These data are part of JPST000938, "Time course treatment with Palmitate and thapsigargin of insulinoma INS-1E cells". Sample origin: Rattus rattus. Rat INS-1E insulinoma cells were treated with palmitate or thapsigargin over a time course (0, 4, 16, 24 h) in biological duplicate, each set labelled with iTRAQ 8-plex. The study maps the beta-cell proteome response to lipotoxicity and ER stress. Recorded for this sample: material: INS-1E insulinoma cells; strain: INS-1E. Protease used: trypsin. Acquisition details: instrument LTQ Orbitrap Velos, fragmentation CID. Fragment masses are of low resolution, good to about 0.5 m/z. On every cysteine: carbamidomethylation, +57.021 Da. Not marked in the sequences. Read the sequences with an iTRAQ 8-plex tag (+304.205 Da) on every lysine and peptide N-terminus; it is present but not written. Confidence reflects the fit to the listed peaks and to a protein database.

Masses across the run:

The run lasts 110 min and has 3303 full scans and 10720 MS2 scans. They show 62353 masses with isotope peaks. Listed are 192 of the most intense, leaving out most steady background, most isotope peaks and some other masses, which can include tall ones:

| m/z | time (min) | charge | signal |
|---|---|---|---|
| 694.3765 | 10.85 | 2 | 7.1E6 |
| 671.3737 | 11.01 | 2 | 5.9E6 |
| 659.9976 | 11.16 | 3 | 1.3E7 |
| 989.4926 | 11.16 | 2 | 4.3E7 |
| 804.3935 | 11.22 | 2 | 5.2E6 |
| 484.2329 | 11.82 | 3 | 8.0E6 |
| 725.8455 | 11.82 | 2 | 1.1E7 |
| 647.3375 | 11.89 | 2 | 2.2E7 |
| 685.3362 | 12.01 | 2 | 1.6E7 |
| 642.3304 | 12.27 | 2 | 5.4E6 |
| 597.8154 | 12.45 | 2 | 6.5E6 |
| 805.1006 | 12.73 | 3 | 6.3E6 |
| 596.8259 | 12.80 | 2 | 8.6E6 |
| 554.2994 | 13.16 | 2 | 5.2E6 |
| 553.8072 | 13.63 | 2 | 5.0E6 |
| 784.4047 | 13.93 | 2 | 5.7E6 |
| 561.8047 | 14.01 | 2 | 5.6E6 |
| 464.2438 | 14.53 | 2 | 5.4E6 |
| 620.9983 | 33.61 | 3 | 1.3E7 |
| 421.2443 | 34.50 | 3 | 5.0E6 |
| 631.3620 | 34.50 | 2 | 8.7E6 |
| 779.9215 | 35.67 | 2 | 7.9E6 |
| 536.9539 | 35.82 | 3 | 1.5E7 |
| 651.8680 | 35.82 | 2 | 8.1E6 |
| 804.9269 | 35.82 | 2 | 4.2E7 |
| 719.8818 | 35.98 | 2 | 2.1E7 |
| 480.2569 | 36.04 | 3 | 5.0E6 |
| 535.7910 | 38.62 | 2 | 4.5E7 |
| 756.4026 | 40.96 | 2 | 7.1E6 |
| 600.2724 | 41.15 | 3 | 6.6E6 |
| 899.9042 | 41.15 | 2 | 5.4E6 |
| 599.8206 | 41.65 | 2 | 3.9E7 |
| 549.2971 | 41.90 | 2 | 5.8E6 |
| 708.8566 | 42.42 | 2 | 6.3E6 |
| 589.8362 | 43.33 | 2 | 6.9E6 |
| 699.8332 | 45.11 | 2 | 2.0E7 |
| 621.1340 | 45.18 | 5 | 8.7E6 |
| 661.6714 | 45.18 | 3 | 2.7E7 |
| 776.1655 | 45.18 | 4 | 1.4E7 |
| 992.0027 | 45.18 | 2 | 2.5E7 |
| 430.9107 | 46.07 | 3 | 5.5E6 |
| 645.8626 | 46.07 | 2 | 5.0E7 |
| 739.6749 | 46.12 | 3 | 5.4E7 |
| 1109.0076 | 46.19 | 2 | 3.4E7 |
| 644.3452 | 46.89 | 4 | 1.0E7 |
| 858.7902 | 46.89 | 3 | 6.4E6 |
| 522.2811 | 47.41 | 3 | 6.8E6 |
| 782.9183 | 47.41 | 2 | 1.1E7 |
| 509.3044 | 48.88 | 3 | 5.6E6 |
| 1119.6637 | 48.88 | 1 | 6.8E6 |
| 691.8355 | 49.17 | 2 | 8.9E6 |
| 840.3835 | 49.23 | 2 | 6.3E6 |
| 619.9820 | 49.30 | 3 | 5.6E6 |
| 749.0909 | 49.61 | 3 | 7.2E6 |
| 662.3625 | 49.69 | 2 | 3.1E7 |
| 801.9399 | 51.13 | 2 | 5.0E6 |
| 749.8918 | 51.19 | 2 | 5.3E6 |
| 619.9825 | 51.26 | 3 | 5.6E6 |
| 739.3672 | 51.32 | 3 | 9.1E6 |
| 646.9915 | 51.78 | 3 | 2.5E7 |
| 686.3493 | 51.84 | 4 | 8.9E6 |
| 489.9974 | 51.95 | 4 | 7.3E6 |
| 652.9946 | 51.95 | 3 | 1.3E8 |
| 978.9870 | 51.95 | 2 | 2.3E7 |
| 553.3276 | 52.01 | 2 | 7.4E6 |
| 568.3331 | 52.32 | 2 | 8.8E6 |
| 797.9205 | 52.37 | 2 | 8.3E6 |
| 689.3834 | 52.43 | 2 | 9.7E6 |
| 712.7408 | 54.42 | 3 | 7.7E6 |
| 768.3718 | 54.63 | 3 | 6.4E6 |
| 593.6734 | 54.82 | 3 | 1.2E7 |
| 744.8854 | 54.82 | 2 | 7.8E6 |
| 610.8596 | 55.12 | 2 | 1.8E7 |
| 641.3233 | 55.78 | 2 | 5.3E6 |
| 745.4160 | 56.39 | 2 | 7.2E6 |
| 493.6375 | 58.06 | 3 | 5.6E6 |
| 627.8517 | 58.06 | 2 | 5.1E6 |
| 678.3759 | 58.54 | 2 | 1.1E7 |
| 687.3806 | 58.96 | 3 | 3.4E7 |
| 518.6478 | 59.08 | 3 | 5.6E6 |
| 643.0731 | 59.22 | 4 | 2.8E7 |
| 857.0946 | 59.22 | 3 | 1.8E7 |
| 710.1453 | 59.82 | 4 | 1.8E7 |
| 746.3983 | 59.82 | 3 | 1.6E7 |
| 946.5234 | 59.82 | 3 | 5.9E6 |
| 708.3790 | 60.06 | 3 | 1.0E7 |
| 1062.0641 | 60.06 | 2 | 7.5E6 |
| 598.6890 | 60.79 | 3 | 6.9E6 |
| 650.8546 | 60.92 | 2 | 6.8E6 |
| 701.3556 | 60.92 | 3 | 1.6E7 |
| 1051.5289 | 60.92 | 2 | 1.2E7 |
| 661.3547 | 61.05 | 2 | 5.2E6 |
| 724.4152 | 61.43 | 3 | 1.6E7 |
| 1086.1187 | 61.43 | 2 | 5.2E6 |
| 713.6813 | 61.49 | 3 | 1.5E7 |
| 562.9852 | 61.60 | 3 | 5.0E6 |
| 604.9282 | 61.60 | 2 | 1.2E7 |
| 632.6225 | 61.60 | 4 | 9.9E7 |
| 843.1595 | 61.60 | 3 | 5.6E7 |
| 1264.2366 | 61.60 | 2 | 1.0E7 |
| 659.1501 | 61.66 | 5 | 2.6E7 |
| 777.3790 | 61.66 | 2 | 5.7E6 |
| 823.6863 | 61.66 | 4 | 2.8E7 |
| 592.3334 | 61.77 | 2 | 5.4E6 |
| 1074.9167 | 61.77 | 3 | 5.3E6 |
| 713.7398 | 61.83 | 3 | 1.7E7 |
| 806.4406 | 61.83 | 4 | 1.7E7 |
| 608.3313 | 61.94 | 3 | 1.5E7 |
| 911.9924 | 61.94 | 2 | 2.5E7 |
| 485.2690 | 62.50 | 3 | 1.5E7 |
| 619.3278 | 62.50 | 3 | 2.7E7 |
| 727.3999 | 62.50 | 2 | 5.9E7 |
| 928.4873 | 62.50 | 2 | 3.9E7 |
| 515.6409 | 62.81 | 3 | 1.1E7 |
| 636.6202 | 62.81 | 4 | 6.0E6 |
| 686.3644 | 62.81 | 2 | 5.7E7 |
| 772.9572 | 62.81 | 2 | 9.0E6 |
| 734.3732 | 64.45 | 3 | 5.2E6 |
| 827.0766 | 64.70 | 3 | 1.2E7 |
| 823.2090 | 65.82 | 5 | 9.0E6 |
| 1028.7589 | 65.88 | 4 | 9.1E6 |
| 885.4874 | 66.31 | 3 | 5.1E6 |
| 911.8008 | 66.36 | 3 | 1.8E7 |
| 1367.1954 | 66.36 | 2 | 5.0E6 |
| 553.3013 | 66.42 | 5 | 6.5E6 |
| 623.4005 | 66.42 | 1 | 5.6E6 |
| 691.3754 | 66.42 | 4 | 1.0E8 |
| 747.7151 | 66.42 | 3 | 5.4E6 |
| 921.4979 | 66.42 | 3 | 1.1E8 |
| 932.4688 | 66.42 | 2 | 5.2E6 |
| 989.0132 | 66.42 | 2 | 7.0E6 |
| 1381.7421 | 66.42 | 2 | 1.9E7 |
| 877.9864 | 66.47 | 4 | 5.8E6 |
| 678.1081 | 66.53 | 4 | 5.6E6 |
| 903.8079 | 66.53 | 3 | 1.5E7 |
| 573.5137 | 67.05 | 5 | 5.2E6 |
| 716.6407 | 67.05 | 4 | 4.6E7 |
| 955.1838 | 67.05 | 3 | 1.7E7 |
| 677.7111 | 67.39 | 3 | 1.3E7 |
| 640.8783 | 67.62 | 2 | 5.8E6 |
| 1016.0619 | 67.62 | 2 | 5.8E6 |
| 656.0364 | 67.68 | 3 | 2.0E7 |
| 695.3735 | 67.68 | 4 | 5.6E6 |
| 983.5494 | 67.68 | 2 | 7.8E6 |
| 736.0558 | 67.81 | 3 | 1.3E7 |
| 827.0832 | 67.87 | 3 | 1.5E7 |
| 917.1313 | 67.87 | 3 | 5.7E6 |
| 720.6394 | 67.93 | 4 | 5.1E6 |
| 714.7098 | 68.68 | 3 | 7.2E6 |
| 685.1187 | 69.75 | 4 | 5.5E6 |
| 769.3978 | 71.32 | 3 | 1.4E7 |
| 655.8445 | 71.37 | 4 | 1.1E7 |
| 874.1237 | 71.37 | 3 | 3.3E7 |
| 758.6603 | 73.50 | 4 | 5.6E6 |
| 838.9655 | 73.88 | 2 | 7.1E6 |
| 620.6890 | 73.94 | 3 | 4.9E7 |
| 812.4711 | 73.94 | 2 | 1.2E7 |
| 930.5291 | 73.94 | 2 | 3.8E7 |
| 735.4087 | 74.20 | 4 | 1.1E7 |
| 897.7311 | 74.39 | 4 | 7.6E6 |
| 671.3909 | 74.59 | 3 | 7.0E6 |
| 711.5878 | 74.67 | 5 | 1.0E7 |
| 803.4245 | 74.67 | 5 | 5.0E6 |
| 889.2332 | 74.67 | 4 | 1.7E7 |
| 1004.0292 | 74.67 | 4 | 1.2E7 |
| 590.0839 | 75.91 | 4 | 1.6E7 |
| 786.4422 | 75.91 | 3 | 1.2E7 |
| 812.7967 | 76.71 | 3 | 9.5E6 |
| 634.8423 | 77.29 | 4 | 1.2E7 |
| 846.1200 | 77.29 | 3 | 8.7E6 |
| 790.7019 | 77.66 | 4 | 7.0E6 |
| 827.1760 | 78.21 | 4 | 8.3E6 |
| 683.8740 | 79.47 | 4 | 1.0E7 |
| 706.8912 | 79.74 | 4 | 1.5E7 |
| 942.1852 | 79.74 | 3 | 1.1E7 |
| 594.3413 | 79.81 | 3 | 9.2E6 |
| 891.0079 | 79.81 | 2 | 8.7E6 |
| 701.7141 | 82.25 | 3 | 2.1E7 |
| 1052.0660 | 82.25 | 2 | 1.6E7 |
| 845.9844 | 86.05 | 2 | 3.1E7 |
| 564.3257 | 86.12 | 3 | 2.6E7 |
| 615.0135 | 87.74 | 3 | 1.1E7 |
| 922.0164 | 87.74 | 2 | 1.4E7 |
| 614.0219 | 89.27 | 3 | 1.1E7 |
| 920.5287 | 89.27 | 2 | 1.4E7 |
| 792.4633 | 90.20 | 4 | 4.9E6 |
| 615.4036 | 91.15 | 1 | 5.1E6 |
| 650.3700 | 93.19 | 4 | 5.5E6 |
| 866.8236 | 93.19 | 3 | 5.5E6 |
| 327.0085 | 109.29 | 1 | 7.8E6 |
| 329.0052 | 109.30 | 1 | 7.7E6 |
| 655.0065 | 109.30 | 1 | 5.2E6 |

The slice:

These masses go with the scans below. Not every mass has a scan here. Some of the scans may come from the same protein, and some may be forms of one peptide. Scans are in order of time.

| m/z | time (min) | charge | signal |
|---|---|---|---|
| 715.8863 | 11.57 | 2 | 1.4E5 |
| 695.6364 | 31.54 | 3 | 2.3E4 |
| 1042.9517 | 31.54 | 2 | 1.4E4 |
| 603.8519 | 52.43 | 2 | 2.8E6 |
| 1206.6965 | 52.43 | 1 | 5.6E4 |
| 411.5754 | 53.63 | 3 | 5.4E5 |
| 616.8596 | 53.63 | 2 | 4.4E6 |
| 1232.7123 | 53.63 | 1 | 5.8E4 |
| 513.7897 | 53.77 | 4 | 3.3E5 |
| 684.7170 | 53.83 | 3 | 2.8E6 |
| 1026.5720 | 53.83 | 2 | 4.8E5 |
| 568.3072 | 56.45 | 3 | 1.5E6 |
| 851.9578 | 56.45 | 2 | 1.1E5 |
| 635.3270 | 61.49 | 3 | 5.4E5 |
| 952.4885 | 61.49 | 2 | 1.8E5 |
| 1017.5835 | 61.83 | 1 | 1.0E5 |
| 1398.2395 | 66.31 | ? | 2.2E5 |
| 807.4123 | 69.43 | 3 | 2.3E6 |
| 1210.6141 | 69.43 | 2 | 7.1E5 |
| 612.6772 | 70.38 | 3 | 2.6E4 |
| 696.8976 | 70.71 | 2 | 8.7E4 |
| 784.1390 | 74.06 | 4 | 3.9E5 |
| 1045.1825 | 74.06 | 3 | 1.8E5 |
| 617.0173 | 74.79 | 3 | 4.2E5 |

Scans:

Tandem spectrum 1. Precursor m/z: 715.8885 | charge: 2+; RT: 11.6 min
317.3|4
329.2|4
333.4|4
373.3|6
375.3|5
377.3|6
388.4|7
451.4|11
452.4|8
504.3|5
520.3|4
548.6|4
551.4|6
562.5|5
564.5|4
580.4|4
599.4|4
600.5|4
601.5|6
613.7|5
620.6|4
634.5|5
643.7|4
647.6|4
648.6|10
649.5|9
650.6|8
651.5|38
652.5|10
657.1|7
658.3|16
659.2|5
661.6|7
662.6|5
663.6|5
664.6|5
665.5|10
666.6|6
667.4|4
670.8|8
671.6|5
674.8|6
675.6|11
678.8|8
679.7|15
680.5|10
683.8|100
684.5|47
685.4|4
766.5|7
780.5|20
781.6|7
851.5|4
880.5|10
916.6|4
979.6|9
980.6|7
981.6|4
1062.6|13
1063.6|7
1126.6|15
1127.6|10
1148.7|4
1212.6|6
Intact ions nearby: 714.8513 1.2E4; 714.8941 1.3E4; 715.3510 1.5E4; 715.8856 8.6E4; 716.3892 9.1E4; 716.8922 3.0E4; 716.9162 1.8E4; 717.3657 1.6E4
Call: M(ox)VNDAEK
Confidence in the match: 99%
Peaks accounted for:
ion	m/z
y1	451.4
b2	551.4
y2-H2O	562.5
y2	580.4
y3-NH3	634.5
y3	651.5
y3 M+1	652.5
b3	665.5
b3 M+1	666.6
y4	766.5
b4	780.5
b4 M+1	781.6
b5	851.5
y5	880.5
y6	979.6
b6	980.6
b6 M+1	981.6

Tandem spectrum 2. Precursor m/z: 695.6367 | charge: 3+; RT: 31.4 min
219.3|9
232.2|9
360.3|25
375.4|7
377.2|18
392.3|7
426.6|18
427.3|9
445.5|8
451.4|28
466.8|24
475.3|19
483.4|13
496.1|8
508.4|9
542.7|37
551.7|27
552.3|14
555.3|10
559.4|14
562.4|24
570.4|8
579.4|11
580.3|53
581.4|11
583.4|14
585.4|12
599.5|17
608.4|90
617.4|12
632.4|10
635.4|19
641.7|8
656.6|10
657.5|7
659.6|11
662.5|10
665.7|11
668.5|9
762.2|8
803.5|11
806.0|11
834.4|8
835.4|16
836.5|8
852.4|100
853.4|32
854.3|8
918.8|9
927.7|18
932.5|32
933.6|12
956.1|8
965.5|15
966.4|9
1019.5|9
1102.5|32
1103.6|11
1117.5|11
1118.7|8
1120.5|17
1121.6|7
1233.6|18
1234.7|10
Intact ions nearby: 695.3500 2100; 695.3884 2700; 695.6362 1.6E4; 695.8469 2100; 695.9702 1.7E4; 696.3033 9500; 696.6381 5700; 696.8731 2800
Call: SYTM(ox)ESTLCGCDQGR
Confidence in the match: 99%
Peaks accounted for:
ion	m/z
y2	232.2
y3	360.3
b1	392.3
y7 2+	426.6
y4	475.3
y8 2+	483.4
b2	555.3
b8-H2O 2+	608.4
b8 2+ or y5-H2O	617.4
y5	635.4
y11 2+	641.7
b3	656.6
b4	803.5
b11 2+	806.0
y7-H2O	834.4
y7	852.4
y7 M+1	853.4
b13 2+	927.7
b5	932.5
b5 M+1	933.6
b14 2+	956.1
y8	965.5
y8 M+1	966.4
b6	1019.5
b7-H2O	1102.5
b7-H2O M+1	1103.6
b7	1120.5
b7 M+1	1121.6
b8	1233.6
b8 M+1	1234.7

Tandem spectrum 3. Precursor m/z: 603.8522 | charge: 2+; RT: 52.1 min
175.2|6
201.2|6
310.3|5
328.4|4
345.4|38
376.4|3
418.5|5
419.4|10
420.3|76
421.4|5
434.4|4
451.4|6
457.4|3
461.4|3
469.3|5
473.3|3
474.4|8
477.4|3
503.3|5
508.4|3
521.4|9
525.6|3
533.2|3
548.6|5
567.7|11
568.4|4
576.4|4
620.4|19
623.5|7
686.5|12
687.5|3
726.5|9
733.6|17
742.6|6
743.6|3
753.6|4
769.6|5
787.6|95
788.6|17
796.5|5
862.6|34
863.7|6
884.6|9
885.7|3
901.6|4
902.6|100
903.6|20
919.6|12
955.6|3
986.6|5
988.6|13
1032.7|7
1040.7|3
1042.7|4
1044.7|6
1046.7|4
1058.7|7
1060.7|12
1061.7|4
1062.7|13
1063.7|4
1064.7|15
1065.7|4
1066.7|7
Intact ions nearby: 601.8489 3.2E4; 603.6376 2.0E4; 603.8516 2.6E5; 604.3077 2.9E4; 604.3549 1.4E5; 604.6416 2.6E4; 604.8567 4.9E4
Call: DTVIEGLR
Confidence in the match: 99%
Peaks accounted for:
ion	m/z
y1	175.2
y3-NH3	328.4
y3	345.4
b1	420.3
b1 M+1	421.4
y4-NH3	457.4
y4	474.4
b2-H2O	503.3
b2	521.4
b3	620.4
y6	686.5
y6 M+1	687.5
b4	733.6
y7-H2O	769.6
y7	787.6
y7 M+1	788.6
b5	862.6
b5 M+1	863.7
b6-H2O	901.6
b6	919.6
b7	1032.7

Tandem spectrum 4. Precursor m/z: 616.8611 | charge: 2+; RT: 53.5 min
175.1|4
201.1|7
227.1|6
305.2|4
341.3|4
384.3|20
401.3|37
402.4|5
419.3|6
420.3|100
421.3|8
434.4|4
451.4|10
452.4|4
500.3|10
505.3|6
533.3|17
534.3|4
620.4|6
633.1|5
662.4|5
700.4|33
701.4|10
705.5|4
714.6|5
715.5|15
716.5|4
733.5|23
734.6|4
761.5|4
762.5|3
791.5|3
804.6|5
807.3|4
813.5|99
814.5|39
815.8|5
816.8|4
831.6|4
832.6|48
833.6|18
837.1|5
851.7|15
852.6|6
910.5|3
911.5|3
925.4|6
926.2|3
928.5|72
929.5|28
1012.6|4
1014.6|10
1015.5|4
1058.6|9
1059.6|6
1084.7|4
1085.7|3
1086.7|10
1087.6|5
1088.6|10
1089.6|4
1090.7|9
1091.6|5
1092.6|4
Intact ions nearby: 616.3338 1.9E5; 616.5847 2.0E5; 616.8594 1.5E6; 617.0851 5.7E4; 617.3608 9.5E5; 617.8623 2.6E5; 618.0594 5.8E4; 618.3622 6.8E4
Call: DLSLVPER
Confidence in the match: 99%
Peaks accounted for:
ion	m/z
y1	175.1
y3-NH3	384.3
y3	401.3
y3 M+1	402.4
b1	420.3
b1 M+1	421.3
y4	500.3
a2	505.3
b2	533.3
b2 M+1	534.3
b3	620.4
y6	700.4
y6 M+1	701.4
a4	705.5
b4-H2O	715.5
b4-H2O M+1	716.5
b4	733.5
b4 M+1	734.6
a5	804.6
y7	813.5
y7 M+1	814.5
b5	832.6
b5 M+1	833.6
b7	1058.6
b7 M+1	1059.6

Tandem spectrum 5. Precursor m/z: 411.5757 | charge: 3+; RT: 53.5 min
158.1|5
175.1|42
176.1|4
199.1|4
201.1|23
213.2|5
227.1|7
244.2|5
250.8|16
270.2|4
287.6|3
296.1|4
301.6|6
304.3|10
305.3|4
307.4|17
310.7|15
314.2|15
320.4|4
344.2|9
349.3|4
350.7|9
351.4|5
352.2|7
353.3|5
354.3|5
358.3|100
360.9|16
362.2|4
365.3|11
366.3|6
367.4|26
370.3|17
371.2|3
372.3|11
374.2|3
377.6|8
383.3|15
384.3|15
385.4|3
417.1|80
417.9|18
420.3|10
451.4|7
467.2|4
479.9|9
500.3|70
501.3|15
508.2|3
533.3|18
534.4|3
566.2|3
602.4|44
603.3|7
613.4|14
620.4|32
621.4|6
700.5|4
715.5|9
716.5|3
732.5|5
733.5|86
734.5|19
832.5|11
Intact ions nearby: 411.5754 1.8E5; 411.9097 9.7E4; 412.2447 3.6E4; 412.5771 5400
The same neutral mass as scan 4, at another charge and at about the same time. Shared peaks include that scan's b1, b2, b3, b4, b5, y1, y4 and y6.
Call: DLSLVPER
Confidence in the match: 99%
Peaks accounted for:
ion	m/z
y1-NH3	158.1
y1	175.1
y3 2+	201.1
y4 2+	250.8
y2	304.3
y5 2+	307.4
y6 2+	350.7
b4-H2O 2+	358.3
b4 2+	367.4
y3-H2O	383.3
y3-NH3	384.3
y3-NH3 M+1	385.4
b5 2+	417.1
b1	420.3
y4	500.3
y4 M+1	501.3
b2	533.3
b2 M+1	534.4
b3-H2O	602.4
b3-H2O M+1	603.3
y5	613.4
b3	620.4
b3 M+1	621.4
y6	700.5
b4-H2O	715.5
b4-H2O M+1	716.5
b4	733.5
b4 M+1	734.5
b5	832.5

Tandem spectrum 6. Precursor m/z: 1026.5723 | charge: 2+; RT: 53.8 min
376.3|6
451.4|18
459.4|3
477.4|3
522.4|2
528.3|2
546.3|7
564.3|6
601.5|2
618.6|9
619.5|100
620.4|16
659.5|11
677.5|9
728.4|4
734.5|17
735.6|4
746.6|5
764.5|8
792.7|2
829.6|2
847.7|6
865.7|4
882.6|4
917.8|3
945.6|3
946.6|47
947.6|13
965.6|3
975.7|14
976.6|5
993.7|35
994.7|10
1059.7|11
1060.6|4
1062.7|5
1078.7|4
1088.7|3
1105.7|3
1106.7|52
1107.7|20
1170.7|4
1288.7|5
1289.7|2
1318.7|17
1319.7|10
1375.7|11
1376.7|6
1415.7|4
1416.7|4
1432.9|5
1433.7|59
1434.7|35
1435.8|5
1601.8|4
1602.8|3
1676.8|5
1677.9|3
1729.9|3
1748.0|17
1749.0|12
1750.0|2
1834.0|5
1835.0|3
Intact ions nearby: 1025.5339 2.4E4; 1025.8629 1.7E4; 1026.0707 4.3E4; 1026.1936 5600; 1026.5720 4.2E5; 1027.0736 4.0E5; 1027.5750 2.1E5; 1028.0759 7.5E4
Call: ATSISTQLPDDPAK
Confidence in the match: 99%
Peaks accounted for:
ion	m/z
b1	376.3
y1	451.4
b2-H2O	459.4
b2	477.4
y2	522.4
b3-H2O	546.3
b3	564.3
y3-H2O	601.5
y3	619.5
y3 M+1	620.4
b4-H2O	659.5
b4	677.5
y4	734.5
y4 M+1	735.6
b5-H2O	746.6
b5	764.5
b6-H2O	847.7
b6	865.7
y6	946.6
y6 M+1	947.6
a7	965.6
b7-H2O	975.7
b7	993.7
b7 M+1	994.7
y7	1059.7
y7 M+1	1060.6
a8	1078.7
b8-H2O	1088.7
b8	1106.7
b8 M+1	1107.7
y8-NH3	1170.7
y9	1288.7
y9 M+1	1289.7
b10	1318.7
b10 M+1	1319.7
y10	1375.7
y10 M+1	1376.7
b11-H2O	1415.7
b11	1433.7
b11 M+1	1434.7
b13	1601.8
b13 M+1	1602.8
y13	1676.8
y13 M+1	1677.9

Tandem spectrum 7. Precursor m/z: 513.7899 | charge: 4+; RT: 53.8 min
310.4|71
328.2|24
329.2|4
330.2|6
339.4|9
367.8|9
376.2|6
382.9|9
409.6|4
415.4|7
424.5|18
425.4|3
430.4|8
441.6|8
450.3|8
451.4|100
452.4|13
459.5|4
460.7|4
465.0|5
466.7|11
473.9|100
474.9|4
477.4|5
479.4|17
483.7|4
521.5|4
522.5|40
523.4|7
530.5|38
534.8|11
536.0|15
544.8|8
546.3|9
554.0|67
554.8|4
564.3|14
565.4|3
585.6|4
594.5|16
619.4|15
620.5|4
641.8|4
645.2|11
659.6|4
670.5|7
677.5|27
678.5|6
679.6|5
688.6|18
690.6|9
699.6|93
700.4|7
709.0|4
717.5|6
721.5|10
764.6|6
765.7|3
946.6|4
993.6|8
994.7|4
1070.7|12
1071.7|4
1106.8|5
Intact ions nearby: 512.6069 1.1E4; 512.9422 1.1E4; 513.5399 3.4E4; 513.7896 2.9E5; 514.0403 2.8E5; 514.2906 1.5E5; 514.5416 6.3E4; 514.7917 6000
Same neutral mass as scan 6, at another charge and at about the same time. The peaks in common include scan 6's b4, b5, b7, b8, y1, y2, y3 and y6.
Call: ATSISTQLPDDPAK
Confidence in the match: 99%
Peaks accounted for:
ion	m/z
y3 2+	310.4
b4 2+	339.4
y4 2+	367.8
b5 2+	382.9
y1	451.4
y1 M+1	452.4
y6 2+	473.9
b2	477.4
y2	522.5
y2 M+1	523.4
y7 2+	530.5
b3-H2O	546.3
b8 2+	554.0
b3	564.3
b3 M+1	565.4
y8 2+	594.5
y3	619.4
y3 M+1	620.5
y9 2+	645.2
b4	677.5
b4 M+1	678.5
y10 2+	688.6
b5	764.6
b5 M+1	765.7
y6	946.6
b7	993.6
b7 M+1	994.7
b8	1106.8

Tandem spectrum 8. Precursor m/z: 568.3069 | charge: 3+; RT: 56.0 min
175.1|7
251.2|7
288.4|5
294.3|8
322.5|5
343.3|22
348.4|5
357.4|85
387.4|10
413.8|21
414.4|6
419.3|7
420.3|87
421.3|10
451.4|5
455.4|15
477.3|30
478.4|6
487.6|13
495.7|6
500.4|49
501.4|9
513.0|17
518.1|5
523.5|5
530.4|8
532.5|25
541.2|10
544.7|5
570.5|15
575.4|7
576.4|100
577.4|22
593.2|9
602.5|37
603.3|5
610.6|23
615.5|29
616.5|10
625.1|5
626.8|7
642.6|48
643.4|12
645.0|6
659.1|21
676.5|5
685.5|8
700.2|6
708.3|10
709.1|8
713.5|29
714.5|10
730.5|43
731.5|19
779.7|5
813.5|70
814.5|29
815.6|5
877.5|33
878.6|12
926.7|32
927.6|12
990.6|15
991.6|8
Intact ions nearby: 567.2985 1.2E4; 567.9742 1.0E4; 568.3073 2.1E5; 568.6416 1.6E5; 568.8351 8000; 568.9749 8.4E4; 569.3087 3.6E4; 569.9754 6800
Call: DGVHLM(ox)DDIVIR
Confidence in the match: 99%
Peaks accounted for:
ion	m/z
y1	175.1
y2	288.4
b4 2+	357.4
y3	387.4
b5 2+	413.8
b1	420.3
b1 M+1	421.3
b2	477.3
b6 2+	487.6
y8 2+	495.7
y4	500.4
y4 M+1	501.4
b7 2+	544.7
b3	576.4
b3 M+1	577.4
b8 2+	602.5
y5	615.5
y5 M+1	616.5
y11 2+	642.6
b9 2+	659.1
b10 2+	708.3
b4	713.5
b4 M+1	714.5
y6	730.5
y6 M+1	731.5
y7	877.5
y7 M+1	878.6
y8	990.6
y8 M+1	991.6

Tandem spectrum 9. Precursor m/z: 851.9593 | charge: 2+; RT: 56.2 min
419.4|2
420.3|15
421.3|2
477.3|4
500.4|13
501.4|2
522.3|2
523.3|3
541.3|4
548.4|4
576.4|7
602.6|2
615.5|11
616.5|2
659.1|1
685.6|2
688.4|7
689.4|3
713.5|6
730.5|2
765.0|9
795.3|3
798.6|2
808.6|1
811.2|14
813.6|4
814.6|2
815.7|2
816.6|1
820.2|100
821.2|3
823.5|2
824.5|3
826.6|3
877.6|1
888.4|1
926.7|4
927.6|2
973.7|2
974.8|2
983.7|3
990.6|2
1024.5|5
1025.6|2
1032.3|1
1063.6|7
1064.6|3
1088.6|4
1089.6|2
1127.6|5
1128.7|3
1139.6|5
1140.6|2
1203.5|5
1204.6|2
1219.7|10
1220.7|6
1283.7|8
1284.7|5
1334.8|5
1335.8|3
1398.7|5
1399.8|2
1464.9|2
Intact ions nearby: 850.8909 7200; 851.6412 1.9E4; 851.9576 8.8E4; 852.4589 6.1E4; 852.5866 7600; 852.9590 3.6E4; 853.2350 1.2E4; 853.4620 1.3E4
The same neutral mass as scan 8, in a different charge state and at about the same time. Shared peaks include that scan's b1, b2, b3, y4, y5, y6 and y8.
Call: DGVHLM(ox)DDIVIR
Confidence in the match: 99%
Peaks accounted for:
ion	m/z
b1	420.3
b1 M+1	421.3
b2	477.3
y4	500.4
y4 M+1	501.4
a3	548.4
b3	576.4
y5	615.5
y5 M+1	616.5
y6	730.5
b11 2+	765.0
a5	798.6
b5	826.6
y8	990.6
b7	1088.6
b7 M+1	1089.6
y9	1127.6
y9 M+1	1128.7
b8	1203.5
b8 M+1	1204.6
y11	1283.7
y11 M+1	1284.7

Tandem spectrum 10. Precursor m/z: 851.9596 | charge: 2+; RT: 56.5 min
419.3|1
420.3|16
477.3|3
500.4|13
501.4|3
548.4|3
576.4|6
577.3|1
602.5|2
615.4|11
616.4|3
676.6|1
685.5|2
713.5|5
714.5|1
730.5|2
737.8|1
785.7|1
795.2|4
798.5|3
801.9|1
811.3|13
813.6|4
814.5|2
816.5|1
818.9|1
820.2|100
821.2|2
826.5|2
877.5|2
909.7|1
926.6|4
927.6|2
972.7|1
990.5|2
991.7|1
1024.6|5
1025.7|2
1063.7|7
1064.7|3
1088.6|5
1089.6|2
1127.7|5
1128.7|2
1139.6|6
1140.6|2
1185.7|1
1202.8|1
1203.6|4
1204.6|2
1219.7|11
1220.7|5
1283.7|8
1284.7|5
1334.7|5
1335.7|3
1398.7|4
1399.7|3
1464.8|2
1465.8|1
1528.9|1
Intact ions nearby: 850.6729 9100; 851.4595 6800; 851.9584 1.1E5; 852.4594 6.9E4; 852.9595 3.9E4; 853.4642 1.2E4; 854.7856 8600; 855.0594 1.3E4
Same precursor as scan 9 and at about the same time. The peaks in common include that scan's b5, b7, b8, y4, y5, y8, y9 and y11.
Call: DGVHLM(ox)DDIVIR
Confidence in the match: 99%
Peaks accounted for:
ion	m/z
b1	420.3
b2	477.3
y4	500.4
y4 M+1	501.4
a3	548.4
b3	576.4
b3 M+1	577.3
y5	615.4
y5 M+1	616.4
a5	798.5
b5	826.5
y8	990.5
b7	1088.6
b7 M+1	1089.6
y9	1127.7
y9 M+1	1128.7
b8	1203.6
b8 M+1	1204.6
y11	1283.7
y11 M+1	1284.7
b10-NH3	1398.7
b10-NH3 M+1	1399.7

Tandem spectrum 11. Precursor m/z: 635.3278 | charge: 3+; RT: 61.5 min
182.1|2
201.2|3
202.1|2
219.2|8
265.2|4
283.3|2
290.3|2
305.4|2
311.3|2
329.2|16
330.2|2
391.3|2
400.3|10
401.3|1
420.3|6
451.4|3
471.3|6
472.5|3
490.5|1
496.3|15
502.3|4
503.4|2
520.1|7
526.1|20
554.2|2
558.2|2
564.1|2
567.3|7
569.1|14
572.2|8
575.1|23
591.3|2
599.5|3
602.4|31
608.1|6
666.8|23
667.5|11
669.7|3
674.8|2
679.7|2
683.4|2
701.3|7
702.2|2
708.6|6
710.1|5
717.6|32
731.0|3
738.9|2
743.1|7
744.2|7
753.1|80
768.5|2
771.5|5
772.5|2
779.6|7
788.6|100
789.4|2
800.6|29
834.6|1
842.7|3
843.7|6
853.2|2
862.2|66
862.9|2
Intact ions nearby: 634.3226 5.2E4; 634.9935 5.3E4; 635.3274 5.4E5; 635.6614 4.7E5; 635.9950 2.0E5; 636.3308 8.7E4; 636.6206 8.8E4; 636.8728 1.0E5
Call: DFGFKETAAM(ox)Y
Confidence in the match: 99%
Peaks accounted for:
ion	m/z
y2	329.2
y3	400.3
y3 M+1	401.3
b1	420.3
y4	471.3
y5	572.2
b5 2+	602.4
b6 2+	666.8
y6	701.3
y6 M+1	702.2
b7 2+	717.6
y10 2+	743.1
b8 2+	753.1
b4	771.5
b4 M+1	772.5
b9 2+	788.6
b10 2+	862.2

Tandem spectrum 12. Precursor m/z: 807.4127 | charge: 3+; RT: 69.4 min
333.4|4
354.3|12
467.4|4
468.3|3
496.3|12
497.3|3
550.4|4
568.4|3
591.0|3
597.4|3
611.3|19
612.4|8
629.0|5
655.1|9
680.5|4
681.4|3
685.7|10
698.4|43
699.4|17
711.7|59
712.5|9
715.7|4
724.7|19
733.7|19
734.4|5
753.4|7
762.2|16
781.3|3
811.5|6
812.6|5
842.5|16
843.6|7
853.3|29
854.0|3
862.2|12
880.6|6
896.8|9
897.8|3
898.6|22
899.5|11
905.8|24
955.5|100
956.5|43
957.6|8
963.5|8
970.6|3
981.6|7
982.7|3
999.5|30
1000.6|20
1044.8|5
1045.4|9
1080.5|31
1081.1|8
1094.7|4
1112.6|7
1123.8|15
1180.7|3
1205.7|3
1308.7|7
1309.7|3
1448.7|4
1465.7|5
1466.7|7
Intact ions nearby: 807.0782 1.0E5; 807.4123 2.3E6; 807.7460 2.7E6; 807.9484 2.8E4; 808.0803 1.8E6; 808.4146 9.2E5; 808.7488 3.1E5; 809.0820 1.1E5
Call: YESSALPAGQLTSLSDYASR
Confidence in the match: 99%
Peaks accounted for:
ion	m/z
y4	496.3
y4 M+1	497.3
b2	597.4
y5	611.3
y5 M+1	612.4
b10 2+	655.1
y6-H2O	680.5
y6	698.4
y6 M+1	699.4
b11 2+	711.7
y14 2+	733.7
b12 2+	762.2
y7	811.5
b5	842.5
b5 M+1	843.6
b14-H2O 2+	853.3
b14 2+	862.2
b15-H2O 2+	896.8
y8	898.6
y8 M+1	899.5
b15 2+	905.8
b6	955.5
b6 M+1	956.5
b16 2+	963.5
y9-H2O	981.6
y9-H2O M+1	982.7
y9	999.5
y9 M+1	1000.6
b17 2+	1044.8
b18 2+	1080.5
y10	1112.6
b19 2+	1123.8
b9	1180.7
b10	1308.7
b10 M+1	1309.7
y14-NH3	1448.7
y14	1465.7

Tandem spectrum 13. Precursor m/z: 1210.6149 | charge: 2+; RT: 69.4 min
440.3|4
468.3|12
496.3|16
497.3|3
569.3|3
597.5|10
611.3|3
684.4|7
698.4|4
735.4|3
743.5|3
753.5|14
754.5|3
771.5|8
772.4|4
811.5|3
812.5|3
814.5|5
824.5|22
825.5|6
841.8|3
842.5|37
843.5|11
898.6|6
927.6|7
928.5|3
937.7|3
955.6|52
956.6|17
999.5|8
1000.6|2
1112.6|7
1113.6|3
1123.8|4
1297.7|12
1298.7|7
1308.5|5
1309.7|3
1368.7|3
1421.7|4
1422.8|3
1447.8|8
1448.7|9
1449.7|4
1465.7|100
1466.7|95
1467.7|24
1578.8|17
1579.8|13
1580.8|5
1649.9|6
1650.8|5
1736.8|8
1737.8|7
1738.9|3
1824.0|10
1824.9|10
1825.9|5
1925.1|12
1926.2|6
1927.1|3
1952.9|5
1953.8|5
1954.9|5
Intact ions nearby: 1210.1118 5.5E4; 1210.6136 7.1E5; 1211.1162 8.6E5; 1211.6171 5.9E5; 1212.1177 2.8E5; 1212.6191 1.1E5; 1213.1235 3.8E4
Same neutral mass as scan 12, in a different charge state and at about the same time. The peaks in common include that scan's y4, y5, y6, y7, y8, y9, y10 and y14.
Call: YESSALPAGQLTSLSDYASR
Confidence in the match: 99%
Peaks accounted for:
ion	m/z
a1	440.3
b1	468.3
y4	496.3
y4 M+1	497.3
a2	569.3
b2	597.5
y5	611.3
b3	684.4
y6	698.4
a4	743.5
b4-H2O	753.5
b4-H2O M+1	754.5
b4	771.5
b4 M+1	772.4
y7	811.5
a5	814.5
b5-H2O	824.5
b5	842.5
b5 M+1	843.5
y8	898.6
a6	927.6
b6	955.6
b6 M+1	956.6
y9	999.5
y9 M+1	1000.6
y10	1112.6
y10 M+1	1113.6
b8	1123.8
y12	1297.7
y12 M+1	1298.7
y13	1368.7
b11	1421.7
b11 M+1	1422.8
y14-H2O	1447.8
y14-NH3	1448.7
y14-NH3 M+1	1449.7
y14	1465.7
y14 M+1	1466.7
y15	1578.8
y15 M+1	1579.8
y16	1649.9
y16 M+1	1650.8
y17	1736.8
y17 M+1	1737.8
y18	1824.0
y18 M+1	1824.9
b16	1925.1
b16 M+1	1926.2
y19	1952.9
y19 M+1	1953.8

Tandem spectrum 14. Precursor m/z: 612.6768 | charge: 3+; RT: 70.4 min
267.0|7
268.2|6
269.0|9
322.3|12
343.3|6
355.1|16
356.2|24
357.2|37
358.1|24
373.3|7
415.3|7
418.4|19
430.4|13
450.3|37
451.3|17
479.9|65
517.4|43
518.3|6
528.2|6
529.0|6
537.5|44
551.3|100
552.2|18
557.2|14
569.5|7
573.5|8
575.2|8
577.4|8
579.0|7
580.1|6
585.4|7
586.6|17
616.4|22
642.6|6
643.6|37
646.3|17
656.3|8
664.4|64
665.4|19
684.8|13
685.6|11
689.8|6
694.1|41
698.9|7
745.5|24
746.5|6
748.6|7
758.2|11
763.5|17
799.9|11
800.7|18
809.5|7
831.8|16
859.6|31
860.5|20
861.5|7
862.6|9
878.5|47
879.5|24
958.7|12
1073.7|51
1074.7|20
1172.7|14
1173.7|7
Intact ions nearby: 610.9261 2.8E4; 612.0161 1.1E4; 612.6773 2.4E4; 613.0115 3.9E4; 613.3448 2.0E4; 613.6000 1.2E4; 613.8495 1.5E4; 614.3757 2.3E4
Call: LVVENVDVLTQM(ox)R
Confidence in the match: 99%
Peaks accounted for:
ion	m/z
y2	322.3
b1	418.4
y3	450.3
b6 2+	479.9
b2	517.4
b2 M+1	518.3
b7 2+	537.5
y4	551.3
y4 M+1	552.2
b3	616.4
b9 2+	643.6
y5-H2O	646.3
y5	664.4
y5 M+1	665.4
b10 2+	694.1
b4	745.5
b4 M+1	746.5
b11 2+	758.2
y6	763.5
b12 2+	831.8
b5	859.6
b5 M+1	860.5
y7	878.5
y7 M+1	879.5
b6	958.7
b7	1073.7
b7 M+1	1074.7
b8	1172.7
b8 M+1	1173.7

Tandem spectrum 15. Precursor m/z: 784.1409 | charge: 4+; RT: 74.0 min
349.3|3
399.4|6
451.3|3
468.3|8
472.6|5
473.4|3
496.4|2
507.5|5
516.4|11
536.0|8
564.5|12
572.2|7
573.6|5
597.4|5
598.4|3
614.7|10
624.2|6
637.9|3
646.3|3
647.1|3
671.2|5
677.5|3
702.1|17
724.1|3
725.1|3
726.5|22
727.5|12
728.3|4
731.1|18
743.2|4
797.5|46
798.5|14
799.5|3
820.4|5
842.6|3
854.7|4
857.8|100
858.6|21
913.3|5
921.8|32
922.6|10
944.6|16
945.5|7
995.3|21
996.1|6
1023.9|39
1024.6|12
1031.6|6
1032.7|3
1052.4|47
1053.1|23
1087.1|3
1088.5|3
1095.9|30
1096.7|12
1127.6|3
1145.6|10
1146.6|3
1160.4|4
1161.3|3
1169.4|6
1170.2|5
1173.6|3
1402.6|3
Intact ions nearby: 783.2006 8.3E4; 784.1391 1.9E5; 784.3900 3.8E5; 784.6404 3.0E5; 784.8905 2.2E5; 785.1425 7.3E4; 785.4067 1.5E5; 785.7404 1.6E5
Call: YEEAFSGGFQPYLLEEDKCSR
Confidence in the match: 99%
Peaks accounted for:
ion	m/z
b1	468.3
b6 2+	516.4
b2	597.4
y7 2+ or y12 3+	614.7
b10-H2O 2+ or y15 3+	702.1
b3	726.5
b3 M+1	727.5
y16 3+	731.1
b4	797.5
b4 M+1	798.5
y4	854.7
y11 2+	857.8
y12 2+	921.8
b5	944.6
b5 M+1	945.5
y13 2+	995.3
y14 2+	1023.9
b6	1031.6
b6 M+1	1032.7
y15 2+	1052.4
b7	1088.5
y16 2+	1095.9
b8-H2O	1127.6
b8	1145.6
b8 M+1	1146.6
y17 2+	1169.4

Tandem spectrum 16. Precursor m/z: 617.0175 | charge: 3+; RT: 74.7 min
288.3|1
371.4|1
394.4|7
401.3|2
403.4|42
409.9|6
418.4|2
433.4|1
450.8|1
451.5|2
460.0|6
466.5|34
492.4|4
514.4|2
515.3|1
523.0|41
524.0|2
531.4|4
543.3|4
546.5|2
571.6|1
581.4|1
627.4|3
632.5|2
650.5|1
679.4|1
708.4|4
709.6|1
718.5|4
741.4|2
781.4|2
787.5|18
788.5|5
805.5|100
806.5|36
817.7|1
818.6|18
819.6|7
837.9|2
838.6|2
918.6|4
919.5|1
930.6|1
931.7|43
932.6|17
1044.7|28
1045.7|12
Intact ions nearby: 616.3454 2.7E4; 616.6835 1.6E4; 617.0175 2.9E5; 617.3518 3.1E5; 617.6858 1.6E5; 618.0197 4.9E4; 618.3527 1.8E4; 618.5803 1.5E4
Call: LLTGELLPTDGM(ox)IR
Confidence in the match: 99%
Peaks accounted for:
ion	m/z
y7-H2O 2+	394.4
y7 2+	403.4
b5 2+	409.9
y8 2+	460.0
b6 2+	466.5
y4	492.4
b7 2+	523.0
b2	531.4
y6	708.4
y6 M+1	709.6
y7-H2O	787.5
y7-H2O M+1	788.5
y7	805.5
y7 M+1	806.5
b5	818.6
b5 M+1	819.6
b13 2+	837.9
y8	918.6
y8 M+1	919.5
b6	931.7
b6 M+1	932.6
b7	1044.7
b7 M+1	1045.7

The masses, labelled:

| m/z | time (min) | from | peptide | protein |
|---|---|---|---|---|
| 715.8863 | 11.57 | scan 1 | M(ox)VNDAEK | Hspa5 |
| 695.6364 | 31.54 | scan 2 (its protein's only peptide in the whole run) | SYTM(ox)ESTLCGCDQGR | Agtpbp1 (rests on one peptide) |
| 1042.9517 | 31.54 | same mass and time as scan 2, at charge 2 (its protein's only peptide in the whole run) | SYTM(ox)ESTLCGCDQGR | Agtpbp1 (rests on one peptide) |
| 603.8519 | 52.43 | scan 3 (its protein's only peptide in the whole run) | DTVIEGLR | Agpat3 (rests on one peptide) |
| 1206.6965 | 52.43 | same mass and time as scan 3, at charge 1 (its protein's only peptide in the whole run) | DTVIEGLR | Agpat3 (rests on one peptide) |
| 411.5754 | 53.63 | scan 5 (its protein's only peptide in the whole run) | DLSLVPER | Tbcc (rests on one peptide) |
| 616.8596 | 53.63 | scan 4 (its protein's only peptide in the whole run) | DLSLVPER | Tbcc (rests on one peptide) |
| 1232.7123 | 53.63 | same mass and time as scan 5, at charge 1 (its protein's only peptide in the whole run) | DLSLVPER | Tbcc (rests on one peptide) |
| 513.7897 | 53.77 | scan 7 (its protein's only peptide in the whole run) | ATSISTQLPDDPAK | Dctn4 (rests on one peptide) |
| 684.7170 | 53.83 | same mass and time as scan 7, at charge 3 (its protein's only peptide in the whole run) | ATSISTQLPDDPAK | Dctn4 (rests on one peptide) |
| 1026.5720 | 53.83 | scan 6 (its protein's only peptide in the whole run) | ATSISTQLPDDPAK | Dctn4 (rests on one peptide) |
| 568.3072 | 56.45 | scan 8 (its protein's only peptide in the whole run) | DGVHLM(ox)DDIVIR | Akr1e2 (rests on one peptide) |
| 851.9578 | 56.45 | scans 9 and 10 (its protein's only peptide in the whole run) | DGVHLM(ox)DDIVIR | Akr1e2 (rests on one peptide) |
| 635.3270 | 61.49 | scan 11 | DFGFKETAAM(ox)Y | Vwa5al1 |
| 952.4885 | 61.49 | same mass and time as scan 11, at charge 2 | DFGFKETAAM(ox)Y | Vwa5al1 |
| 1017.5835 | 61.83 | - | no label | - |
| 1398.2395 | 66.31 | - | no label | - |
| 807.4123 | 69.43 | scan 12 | YESSALPAGQLTSLSDYASR | Trap1 |
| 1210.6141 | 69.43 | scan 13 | YESSALPAGQLTSLSDYASR | Trap1 |
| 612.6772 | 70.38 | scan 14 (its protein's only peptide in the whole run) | LVVENVDVLTQM(ox)R | Nckap1 (rests on one peptide) |
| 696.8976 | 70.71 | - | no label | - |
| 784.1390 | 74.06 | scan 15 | YEEAFSGGFQPYLLEEDKCSR | Vwa5al1 |
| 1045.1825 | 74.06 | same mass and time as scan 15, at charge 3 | YEEAFSGGFQPYLLEEDKCSR | Vwa5al1 |
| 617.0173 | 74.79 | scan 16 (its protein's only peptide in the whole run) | LLTGELLPTDGM(ox)IR | Abcf2 (rests on one peptide) |

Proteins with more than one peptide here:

- Scans 11 and 15: 2 peptides of von Willebrand factor A domain-containing protein 5A (Vwa5al1, D4A1U8, Rattus norvegicus). These scans cover residues 204-224 and 675-685 of its 915 residues.